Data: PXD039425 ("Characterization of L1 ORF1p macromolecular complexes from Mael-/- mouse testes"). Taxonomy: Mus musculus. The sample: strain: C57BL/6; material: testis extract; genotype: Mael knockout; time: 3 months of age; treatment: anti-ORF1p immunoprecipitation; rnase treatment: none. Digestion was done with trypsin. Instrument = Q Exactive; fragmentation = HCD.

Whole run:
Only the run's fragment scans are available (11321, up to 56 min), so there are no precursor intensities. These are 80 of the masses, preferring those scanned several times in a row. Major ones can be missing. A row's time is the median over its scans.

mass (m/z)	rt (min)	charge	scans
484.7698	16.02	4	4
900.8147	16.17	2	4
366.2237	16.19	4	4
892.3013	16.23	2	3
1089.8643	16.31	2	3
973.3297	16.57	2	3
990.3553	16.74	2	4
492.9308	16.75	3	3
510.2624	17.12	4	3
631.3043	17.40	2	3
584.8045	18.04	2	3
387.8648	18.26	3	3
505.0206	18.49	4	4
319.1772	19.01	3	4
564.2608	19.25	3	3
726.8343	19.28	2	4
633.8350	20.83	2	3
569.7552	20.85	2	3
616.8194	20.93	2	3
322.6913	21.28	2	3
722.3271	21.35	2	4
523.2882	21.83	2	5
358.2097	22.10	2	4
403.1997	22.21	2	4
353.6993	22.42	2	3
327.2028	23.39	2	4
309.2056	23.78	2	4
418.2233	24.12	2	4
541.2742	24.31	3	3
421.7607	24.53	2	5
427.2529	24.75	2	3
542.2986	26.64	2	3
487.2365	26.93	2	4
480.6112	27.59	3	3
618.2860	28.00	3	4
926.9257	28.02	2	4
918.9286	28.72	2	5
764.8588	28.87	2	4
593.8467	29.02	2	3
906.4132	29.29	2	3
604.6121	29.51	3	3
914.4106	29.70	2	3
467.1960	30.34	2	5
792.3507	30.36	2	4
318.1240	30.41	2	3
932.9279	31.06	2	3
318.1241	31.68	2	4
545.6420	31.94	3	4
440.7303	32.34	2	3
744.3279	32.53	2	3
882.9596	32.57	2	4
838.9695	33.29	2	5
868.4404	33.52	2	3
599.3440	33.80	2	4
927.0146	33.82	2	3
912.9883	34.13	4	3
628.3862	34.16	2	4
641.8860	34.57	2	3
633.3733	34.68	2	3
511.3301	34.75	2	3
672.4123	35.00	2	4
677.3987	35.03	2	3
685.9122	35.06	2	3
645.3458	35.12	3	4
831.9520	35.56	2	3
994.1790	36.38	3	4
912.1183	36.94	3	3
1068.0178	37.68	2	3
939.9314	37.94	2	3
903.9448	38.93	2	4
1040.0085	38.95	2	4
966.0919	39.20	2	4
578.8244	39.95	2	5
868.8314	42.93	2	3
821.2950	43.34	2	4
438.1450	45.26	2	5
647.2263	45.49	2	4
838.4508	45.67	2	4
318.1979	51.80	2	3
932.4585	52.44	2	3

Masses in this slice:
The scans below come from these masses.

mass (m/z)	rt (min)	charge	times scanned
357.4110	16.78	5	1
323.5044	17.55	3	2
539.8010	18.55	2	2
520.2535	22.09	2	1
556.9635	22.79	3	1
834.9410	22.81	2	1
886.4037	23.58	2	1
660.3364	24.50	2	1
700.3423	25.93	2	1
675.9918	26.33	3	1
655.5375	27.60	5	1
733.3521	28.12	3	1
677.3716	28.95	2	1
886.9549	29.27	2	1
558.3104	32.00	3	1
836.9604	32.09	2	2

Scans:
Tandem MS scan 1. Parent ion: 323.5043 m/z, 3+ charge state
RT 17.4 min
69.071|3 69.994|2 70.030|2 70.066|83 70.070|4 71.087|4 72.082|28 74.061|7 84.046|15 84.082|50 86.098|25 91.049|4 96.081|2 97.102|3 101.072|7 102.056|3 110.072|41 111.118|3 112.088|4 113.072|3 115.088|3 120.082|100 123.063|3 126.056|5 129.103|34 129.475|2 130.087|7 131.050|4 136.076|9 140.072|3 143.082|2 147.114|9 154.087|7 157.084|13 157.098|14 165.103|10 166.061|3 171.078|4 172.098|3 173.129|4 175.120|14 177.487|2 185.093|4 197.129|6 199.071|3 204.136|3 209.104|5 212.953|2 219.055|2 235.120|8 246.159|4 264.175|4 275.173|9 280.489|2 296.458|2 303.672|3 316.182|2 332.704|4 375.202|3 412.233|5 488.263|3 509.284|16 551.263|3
Suggested sequence: FQSPPHAGK
Certainty: high
Matched peaks:
immonium P	70.066
y1²⁺	74.061
immonium Q-NH3	84.046
immonium K-NH3	84.082
immonium Q	101.072
immonium H	110.072
immonium F	120.082
y1-H2O	129.103
y1-NH3	130.087
y1	147.114
internal-SP-CO	157.098
internal-SP	185.093
y2	204.136
internal-HA	209.104
internal-PH	235.120
y3	275.173
y6²⁺	303.672
y4	412.233
y5	509.284

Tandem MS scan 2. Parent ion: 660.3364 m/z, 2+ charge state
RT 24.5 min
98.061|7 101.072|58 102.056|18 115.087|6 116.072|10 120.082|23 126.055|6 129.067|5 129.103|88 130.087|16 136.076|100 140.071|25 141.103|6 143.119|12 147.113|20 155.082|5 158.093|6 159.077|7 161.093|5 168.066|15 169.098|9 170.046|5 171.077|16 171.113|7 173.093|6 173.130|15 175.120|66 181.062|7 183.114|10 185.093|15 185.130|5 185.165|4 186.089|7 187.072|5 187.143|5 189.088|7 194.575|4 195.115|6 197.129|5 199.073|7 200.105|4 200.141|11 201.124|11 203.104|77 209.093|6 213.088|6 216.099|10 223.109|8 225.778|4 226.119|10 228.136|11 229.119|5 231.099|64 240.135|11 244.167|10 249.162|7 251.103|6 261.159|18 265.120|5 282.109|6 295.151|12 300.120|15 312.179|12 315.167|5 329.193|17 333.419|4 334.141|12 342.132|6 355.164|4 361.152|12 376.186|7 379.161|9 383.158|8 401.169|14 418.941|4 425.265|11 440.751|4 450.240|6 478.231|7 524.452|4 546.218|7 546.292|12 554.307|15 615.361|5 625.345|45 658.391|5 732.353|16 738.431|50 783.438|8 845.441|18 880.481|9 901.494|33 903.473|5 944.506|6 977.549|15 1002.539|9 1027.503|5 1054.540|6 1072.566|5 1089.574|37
Suggested sequence: TESTYLAEIHR
Certainty: high
Matched peaks:
immonium E	102.056
immonium Y	136.076
y1-NH3	158.093
internal-ST-CO	161.093
internal-ST-H2O	171.077
y1	175.120
internal-LA	185.130
internal-ST	189.088
a2	203.104
b2-H2O	213.088
b2	231.099
internal-TY	265.120
y2-NH3	295.151
b3-H2O	300.120
y2	312.179
b4-H2O	401.169
y3	425.265
y4	554.307
y5	625.345
y6	738.431
y7	901.494
y8	1002.539
y9	1089.574

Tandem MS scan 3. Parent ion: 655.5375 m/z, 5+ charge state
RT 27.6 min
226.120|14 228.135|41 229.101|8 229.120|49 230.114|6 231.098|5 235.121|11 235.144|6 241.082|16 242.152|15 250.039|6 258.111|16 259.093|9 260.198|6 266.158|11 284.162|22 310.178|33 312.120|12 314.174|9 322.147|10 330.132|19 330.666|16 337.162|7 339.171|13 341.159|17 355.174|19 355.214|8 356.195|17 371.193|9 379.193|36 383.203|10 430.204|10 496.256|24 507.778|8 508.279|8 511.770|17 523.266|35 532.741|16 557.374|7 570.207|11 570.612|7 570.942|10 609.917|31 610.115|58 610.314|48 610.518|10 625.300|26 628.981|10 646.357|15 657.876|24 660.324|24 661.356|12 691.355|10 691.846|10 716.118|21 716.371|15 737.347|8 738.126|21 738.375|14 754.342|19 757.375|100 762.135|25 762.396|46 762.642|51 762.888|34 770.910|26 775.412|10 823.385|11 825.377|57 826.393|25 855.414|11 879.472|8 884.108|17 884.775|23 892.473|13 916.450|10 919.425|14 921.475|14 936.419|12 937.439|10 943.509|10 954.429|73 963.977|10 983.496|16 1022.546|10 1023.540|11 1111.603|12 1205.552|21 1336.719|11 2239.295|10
Suggested sequence: VEPSVLQVNRDVLDEESRADHKPHFNSR
Certainty: fairly high
Matched peaks:
b2	229.120
internal-PSV	284.162
y5²⁺	330.666
y6²⁺	379.193
internal-SRAD	430.204
y8²⁺	511.770
y4	523.266
y14³⁺	570.612
y14³⁺ iso1	570.942
y26⁵⁺	609.917
y26⁵⁺ iso1	610.115
y26⁵⁺ iso2	610.314
y26⁵⁺ iso3	610.518
y5	660.324
y6	757.375
y14²⁺	855.414
y23³⁺	921.475
y25³⁺	983.496
b12	1336.719

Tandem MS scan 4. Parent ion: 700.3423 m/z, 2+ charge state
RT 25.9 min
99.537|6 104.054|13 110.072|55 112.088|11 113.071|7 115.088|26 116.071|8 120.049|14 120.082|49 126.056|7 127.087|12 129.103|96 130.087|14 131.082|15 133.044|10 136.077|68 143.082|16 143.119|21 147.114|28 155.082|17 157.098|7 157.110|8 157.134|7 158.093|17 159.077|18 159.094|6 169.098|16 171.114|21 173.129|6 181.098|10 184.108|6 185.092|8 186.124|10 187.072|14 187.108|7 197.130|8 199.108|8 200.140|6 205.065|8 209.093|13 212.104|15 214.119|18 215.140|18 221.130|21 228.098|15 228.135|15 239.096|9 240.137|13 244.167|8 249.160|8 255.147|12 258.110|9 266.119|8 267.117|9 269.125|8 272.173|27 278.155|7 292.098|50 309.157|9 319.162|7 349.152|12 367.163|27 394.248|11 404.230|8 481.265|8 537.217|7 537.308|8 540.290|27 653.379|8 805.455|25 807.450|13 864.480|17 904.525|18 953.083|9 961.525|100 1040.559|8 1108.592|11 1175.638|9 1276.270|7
Suggested sequence: SGM[Oxidation]FPGPGLGPNPR
Certainty: fairly high
Matched peaks:
immonium M	104.054
immonium R-NH3	112.088
immonium F	120.082
y1-H2O	157.110
y1-NH3	158.093
internal-GPG	212.104
b3-CH4SO	228.098
internal-GLG	228.135
y2-NH3	255.147
internal-GPN	269.125
y2	272.173
b3	292.098
internal-PNP	309.157
y8²⁺	404.230
y10²⁺	481.265
y5	540.290
y6	653.379
y8	807.450
y9	864.480
y10	961.525
y11	1108.592

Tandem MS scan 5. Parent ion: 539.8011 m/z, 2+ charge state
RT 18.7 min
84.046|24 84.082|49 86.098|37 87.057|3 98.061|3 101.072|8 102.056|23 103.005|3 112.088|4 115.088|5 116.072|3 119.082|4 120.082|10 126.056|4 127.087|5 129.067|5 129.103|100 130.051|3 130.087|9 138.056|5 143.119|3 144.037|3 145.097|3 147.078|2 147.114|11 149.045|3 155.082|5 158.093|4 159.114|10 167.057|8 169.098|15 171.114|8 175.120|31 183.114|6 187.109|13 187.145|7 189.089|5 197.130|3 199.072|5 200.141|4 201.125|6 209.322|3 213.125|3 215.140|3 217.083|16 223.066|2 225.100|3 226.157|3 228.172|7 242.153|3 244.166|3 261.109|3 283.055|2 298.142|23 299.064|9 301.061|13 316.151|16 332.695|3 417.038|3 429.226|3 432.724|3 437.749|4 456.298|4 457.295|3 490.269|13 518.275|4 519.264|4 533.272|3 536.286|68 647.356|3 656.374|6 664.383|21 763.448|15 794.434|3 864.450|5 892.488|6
Suggested sequence: VSEVKPTYR
Certainty: high
Matched peaks:
immonium E-H2O	84.046
immonium K-NH3	84.082
immonium E	102.056
immonium R-NH3	112.088
y1-NH3	158.093
a2	159.114
b2-H2O	169.098
y1	175.120
b2	187.109
b3-H2O	298.142
b3	316.151
y5²⁺	332.695
y7-H2O²⁺	437.749
y8²⁺	490.269
y4-H2O	518.275
y4-NH3	519.264
y4	536.286
y5-NH3	647.356
y5	664.383
y6	763.448
y7	892.488

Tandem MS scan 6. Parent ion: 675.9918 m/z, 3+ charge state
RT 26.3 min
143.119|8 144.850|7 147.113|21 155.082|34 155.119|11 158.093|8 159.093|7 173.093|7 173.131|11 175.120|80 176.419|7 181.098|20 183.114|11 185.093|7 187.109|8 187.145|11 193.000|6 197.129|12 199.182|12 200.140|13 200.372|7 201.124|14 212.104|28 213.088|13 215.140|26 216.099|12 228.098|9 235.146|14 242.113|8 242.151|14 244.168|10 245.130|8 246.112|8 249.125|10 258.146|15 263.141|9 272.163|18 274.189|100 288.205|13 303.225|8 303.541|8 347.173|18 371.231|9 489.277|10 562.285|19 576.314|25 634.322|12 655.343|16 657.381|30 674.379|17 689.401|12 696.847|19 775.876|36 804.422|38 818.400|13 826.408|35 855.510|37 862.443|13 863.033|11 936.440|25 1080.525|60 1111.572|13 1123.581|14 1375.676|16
Suggested sequence: GPGYTSAPTEEERESFLR
Certainty: fairly high
Matched peaks:
b2	155.082
y1-NH3	158.093
y1	175.120
b3	212.104
y2	288.205
y5-NH3	634.322
y11²⁺	696.847
y13²⁺	775.876
y14²⁺	826.408
y16²⁺	936.440

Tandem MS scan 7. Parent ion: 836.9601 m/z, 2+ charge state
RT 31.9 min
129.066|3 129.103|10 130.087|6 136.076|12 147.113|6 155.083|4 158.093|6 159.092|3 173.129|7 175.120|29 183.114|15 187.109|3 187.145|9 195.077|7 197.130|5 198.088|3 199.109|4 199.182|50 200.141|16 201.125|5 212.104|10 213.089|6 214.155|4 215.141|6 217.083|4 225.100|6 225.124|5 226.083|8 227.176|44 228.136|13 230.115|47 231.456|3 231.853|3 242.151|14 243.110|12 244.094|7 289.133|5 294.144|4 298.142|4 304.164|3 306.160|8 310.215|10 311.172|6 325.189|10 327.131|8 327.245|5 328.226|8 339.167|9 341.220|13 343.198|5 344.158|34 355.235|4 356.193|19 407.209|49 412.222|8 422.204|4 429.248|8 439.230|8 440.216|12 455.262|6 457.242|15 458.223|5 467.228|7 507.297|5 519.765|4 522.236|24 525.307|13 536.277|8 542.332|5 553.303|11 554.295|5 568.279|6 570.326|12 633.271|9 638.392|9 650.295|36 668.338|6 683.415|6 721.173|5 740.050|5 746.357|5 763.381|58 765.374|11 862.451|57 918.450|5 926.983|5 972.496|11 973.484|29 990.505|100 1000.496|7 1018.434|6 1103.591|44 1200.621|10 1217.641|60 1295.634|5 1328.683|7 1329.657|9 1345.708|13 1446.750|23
Suggested sequence: ILTQNIQVIQDTMR
Certainty: high
Matched peaks:
y1-NH3	158.093
y1	175.120
internal-LT-CO	187.145
internal-LT-H2O	197.130
a2	199.182
internal-NI-CO	200.141
internal-TQ-H2O	212.104
internal-IQ-CO	214.155
internal-LT	215.141
internal-DT	217.083
b2	227.176
internal-NI	228.136
internal-TQ	230.115
internal-IQ	242.151
internal-QN	243.110
internal-QD	244.094
y2-NH3	289.133
y2	306.160
b3-H2O	310.215
internal-LTQ-H2O	325.189
b3	328.226
internal-IQV	341.220
internal-LTQ	343.198
internal-TQN	344.158
internal-QNI	356.193
y3	407.209
internal-NIQV	455.262
internal-LTQN	457.242
internal-IQDT	458.223
y4	522.236
a5	542.332
b5-NH3	553.303
b5	570.326
y5-NH3	633.271
y5	650.295
b6	683.415
y6-NH3	746.357
y6	763.381
y7	862.451
y8-H2O	972.496
y8-NH3	973.484
y8	990.505
y9	1103.591
y10-NH3	1200.621
y10	1217.641
y11-NH3	1328.683
y11	1345.708
y12	1446.750

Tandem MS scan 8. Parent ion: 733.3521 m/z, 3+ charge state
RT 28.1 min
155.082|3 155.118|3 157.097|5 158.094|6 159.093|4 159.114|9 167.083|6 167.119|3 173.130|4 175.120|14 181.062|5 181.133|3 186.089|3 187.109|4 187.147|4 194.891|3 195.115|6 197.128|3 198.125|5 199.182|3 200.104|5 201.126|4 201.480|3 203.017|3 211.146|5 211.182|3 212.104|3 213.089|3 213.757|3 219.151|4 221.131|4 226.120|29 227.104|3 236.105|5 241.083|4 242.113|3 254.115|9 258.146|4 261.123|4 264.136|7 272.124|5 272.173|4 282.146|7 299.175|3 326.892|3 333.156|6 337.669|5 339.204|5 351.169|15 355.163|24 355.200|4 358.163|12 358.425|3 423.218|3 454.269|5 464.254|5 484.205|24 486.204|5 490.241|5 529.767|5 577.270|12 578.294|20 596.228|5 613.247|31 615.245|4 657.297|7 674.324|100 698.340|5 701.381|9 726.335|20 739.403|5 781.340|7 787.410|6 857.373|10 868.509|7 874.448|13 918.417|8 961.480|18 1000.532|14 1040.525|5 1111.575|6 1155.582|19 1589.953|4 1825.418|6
Suggested sequence: SVPQEEEIMPPSSLPSNNSR
Certainty: high
Matched peaks:
y1-NH3	158.094
a2	159.114
y1	175.120
b2	187.109
internal-PSS-H2O	254.115
internal-PPS-H2O	264.136
internal-PSS	272.124
internal-PPS	282.146
y6²⁺	337.669
internal-PQE	355.163
internal-PQEE	484.205
y4	490.241
y10²⁺	529.767
y5	577.270
y11²⁺	578.294
internal-PQEEE	613.247
y6-NH3	657.297
y6	674.324
internal-PQEEEI	726.335
b7-H2O	781.340
y7	787.410
y8	874.448
y9	961.480
y10-H2O	1040.525
y11	1155.582

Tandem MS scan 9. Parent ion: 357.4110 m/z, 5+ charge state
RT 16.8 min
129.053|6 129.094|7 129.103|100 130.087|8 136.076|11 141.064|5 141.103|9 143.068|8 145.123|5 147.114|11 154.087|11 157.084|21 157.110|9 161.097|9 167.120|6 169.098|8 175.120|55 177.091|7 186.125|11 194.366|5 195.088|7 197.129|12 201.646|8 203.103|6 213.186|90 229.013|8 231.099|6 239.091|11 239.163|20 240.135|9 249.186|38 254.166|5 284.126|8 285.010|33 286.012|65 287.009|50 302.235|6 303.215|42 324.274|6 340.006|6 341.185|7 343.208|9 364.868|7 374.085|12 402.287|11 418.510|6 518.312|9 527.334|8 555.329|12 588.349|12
Suggested sequence: RPTSIKTEGKPADVKR
Certainty: fairly high
Matched peaks:
y1-H2O	157.110
y1	175.120
y3²⁺	201.646
b2	254.166
y2	303.215
y6²⁺	343.208
y3	402.287
a5	527.334
b5	555.329
y5	588.349

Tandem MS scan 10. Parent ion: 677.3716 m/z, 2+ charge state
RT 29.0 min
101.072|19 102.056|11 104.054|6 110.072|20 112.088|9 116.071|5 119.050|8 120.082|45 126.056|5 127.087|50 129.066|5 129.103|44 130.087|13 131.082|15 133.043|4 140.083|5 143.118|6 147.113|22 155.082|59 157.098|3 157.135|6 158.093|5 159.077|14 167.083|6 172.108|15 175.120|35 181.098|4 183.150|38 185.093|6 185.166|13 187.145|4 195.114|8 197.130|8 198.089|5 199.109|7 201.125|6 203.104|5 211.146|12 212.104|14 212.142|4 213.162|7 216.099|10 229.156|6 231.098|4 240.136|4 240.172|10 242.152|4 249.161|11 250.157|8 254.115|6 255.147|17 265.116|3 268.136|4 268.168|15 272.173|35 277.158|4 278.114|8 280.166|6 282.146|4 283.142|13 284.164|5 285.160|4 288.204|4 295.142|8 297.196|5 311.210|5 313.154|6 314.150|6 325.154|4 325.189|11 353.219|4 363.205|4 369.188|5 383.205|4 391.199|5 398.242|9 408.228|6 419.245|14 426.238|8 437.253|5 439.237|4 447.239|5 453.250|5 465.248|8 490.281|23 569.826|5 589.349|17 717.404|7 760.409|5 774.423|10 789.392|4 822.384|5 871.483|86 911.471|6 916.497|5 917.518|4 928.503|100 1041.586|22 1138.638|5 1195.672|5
Suggested sequence: SAGPLGPGQVAFPR
Certainty: high
Matched peaks:
immonium Q	101.072
immonium R-NH3	112.088
immonium F	120.082
internal-GP-CO	127.087
internal-AG	129.066
a2	131.082
internal-GP	155.082
y1-NH3	158.093
b2	159.077
y1	175.120
internal-PL-CO	183.150
b3-H2O	198.089
internal-PL	211.146
internal-GPG	212.104
b3	216.099
y2-NH3	255.147
internal-GPL	268.168
y2	272.173
internal-PGQ	283.142
a4	285.160
b4-H2O	295.142
b4	313.154
internal-GPLG	325.189
a5	398.242
b5-H2O	408.228
y3	419.245
b5	426.238
internal-PGQVA	453.250
b6-H2O	465.248
y4	490.281
y11²⁺	569.826
y5	589.349
y6	717.404
y7	774.423
y8	871.483
y9-NH3	911.471
y9	928.503
y10	1041.586
y11	1138.638
y12	1195.672

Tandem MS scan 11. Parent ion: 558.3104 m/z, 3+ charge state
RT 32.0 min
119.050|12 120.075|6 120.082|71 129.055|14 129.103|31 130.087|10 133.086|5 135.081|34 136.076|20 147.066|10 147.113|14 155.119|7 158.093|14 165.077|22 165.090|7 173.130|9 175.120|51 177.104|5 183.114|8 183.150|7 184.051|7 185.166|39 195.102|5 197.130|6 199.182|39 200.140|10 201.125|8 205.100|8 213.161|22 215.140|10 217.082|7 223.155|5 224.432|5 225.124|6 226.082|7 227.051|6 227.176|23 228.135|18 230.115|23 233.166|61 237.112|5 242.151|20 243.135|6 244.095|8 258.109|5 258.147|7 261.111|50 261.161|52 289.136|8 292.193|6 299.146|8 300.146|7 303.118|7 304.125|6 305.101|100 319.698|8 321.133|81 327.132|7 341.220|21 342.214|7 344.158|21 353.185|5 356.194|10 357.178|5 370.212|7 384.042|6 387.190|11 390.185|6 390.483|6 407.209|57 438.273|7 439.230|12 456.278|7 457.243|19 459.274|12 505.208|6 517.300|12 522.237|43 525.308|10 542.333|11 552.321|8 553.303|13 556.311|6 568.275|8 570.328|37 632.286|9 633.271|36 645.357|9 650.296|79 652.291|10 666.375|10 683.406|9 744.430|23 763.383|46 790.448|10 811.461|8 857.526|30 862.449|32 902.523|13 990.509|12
The same neutral mass as scan 7, in a different charge state and at about the same time. The peaks in common include that scan's b6, y1, y3, y4, y5, y6, y7 and y8.
Suggested sequence: ILTQNIQVIQDTMR
Certainty: high
Matched peaks:
y1-NH3	158.093
y1	175.120
y3-H2O²⁺	195.102
a2	199.182
b2	227.176
y2-NH3	289.136
internal-IQV	341.220
internal-TQN	344.158
internal-QNI	356.194
internal-IQD	357.178
y3-NH3	390.185
y3	407.209
b4-H2O	438.273
internal-LTQN	457.243
y4-NH3	505.208
y4	522.237
a5	542.333
b5-H2O	552.321
b5-NH3	553.303
b5	570.328
y5-H2O	632.286
y5-NH3	633.271
y5	650.296
b6	683.406
y6	763.383
y7	862.449
y8	990.509

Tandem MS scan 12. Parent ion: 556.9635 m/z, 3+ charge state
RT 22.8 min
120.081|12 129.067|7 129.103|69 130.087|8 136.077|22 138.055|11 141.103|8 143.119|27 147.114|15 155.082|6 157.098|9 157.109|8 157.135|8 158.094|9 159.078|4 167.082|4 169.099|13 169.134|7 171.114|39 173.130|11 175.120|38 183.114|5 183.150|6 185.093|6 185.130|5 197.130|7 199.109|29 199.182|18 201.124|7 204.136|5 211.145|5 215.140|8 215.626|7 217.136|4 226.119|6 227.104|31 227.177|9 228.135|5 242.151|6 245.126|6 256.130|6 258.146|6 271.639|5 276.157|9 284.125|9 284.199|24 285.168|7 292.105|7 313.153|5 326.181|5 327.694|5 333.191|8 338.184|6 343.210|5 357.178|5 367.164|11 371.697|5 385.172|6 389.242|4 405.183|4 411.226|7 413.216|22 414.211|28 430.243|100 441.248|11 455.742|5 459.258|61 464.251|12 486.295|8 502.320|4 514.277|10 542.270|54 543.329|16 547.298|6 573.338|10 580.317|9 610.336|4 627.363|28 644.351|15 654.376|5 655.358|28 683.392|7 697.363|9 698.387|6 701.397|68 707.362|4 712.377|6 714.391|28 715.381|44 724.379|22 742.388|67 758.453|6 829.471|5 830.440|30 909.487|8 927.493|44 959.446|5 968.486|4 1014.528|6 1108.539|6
Suggested sequence: RQEQLSPEGTLPASR
Certainty: high
Matched peaks:
internal-PA-CO	141.103
internal-SP-CO	157.098
y1-H2O	157.109
y1-NH3	158.094
internal-GT	159.078
internal-SP-H2O	167.082
internal-PA	169.099
internal-LS-CO	173.130
y1	175.120
internal-LS-H2O	183.114
internal-LP-CO	183.150
internal-SP	185.093
internal-TL-H2O	197.130
internal-PE-CO	199.109
internal-LS	201.124
internal-LP	211.145
internal-TL	215.140
y4²⁺	215.626
internal-PE	227.104
internal-QL	242.151
y2-NH3	245.126
internal-PAS	256.130
b4²⁺	271.639
internal-PEG	284.125
b2	285.168
y3	333.191
b6²⁺	371.697
internal-PEGT	385.172
y4-NH3	413.216
b3	414.211
y4	430.243
y9-NH3²⁺	455.742
y9²⁺	464.251
a4	514.277
b4	542.270
y5	543.329
a5	627.363
b5	655.358
y7-H2O	683.392
y7	701.397
a6	714.391
b6-H2O	724.379
b6	742.388
y8	830.440
y9-H2O	909.487
y9	927.493
b8	968.486
y10	1014.528
b10-H2O	1108.539

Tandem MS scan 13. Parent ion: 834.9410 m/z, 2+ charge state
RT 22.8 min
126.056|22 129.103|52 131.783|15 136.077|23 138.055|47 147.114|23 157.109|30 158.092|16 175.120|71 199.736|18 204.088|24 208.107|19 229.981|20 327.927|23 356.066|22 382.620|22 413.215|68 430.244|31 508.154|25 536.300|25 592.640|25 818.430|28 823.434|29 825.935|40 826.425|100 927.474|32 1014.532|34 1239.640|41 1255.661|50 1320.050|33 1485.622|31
Same neutral mass as scan 12, in a different charge state and at about the same time. Shared peaks include scan 12's y1, y4 and y10.
Suggested sequence: RQEQLSPEGTLPASR
Certainty: fairly high
Matched peaks:
y1-H2O	157.109
y1-NH3	158.092
y1	175.120
y4-NH3	413.215
y4	430.244
p-H2O²⁺	825.935
p-NH3²⁺	826.425
y10	1014.532
b11	1239.640
y12	1255.661

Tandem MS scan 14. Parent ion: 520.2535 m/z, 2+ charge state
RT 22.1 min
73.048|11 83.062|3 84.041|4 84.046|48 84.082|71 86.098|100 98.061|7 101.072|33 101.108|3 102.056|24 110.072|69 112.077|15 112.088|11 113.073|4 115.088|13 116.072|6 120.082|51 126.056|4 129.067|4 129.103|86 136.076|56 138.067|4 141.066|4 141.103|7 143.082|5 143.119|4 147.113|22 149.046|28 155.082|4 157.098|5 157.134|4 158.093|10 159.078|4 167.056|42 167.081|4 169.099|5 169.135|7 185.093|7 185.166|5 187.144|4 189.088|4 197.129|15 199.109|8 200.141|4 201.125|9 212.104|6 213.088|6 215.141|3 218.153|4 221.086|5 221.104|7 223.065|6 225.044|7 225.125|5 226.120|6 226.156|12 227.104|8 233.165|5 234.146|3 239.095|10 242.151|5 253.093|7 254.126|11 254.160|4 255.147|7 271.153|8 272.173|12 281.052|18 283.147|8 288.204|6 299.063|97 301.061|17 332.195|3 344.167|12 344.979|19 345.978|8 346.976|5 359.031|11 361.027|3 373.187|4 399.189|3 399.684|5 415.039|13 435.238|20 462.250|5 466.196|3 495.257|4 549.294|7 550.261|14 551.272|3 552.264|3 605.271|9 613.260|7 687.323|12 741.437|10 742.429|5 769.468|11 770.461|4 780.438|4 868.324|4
Suggested sequence: [Gln->pyro-Glu]-QLQHDYPR
Certainty: high
Matched peaks:
a1	84.046
immonium L/I	86.098
immonium Q	101.072
immonium H	110.072
immonium R-NH3	112.088
immonium Y	136.076
y1-NH3	158.093
a2	197.129
b2	225.125
y2-NH3	255.147
y2	272.173
y5²⁺	344.167
y6-H2O²⁺	399.189
y6-NH3²⁺	399.684
y3	435.238
y4	550.261
b5	605.271
y5	687.323

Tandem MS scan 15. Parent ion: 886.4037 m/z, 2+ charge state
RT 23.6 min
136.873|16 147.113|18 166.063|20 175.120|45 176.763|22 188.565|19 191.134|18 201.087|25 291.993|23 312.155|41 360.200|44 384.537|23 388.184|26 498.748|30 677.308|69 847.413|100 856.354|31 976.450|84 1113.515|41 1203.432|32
Suggested sequence: ESLAEEHEGLMGEGQR
Certainty: fairly high
Matched peaks:
y1	175.120
internal-AE	201.087
b3-H2O	312.155
y3	360.200
y6	677.308
y8	847.413
y9	976.450
y10	1113.515

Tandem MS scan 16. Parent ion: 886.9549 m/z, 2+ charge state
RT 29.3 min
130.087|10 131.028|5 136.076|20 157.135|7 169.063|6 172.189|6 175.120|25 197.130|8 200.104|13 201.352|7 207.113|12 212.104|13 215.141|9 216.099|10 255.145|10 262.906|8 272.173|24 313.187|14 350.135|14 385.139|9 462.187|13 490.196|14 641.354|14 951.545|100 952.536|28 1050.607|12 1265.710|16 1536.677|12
Suggested sequence: SFDSASQVPNAAAAAIPR
Certainty: fairly high
Matched peaks:
y1	175.120
internal-VP	197.130
a2	207.113
internal-PN	212.104
internal-SQ	216.099
y2-NH3	255.145
y2	272.173
b3	350.135
b5-H2O	490.196
y10	951.545
y11	1050.607
y13	1265.710

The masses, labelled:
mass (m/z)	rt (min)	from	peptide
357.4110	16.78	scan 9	RPTSIKTEGKPADVKR
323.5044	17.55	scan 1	FQSPPHAGK
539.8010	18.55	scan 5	VSEVKPTYR
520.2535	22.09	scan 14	[Gln->pyro-Glu]-QLQHDYPR
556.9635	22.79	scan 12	RQEQLSPEGTLPASR
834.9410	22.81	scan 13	RQEQLSPEGTLPASR
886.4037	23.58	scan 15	ESLAEEHEGLMGEGQR
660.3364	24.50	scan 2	TESTYLAEIHR
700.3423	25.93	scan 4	SGM[Oxidation]FPGPGLGPNPR
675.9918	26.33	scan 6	GPGYTSAPTEEERESFLR
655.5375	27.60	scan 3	VEPSVLQVNRDVLDEESRADHKPHFNSR
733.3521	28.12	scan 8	SVPQEEEIMPPSSLPSNNSR
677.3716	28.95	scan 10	SAGPLGPGQVAFPR
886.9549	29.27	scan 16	SFDSASQVPNAAAAAIPR
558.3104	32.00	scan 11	ILTQNIQVIQDTMR
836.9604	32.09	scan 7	ILTQNIQVIQDTMR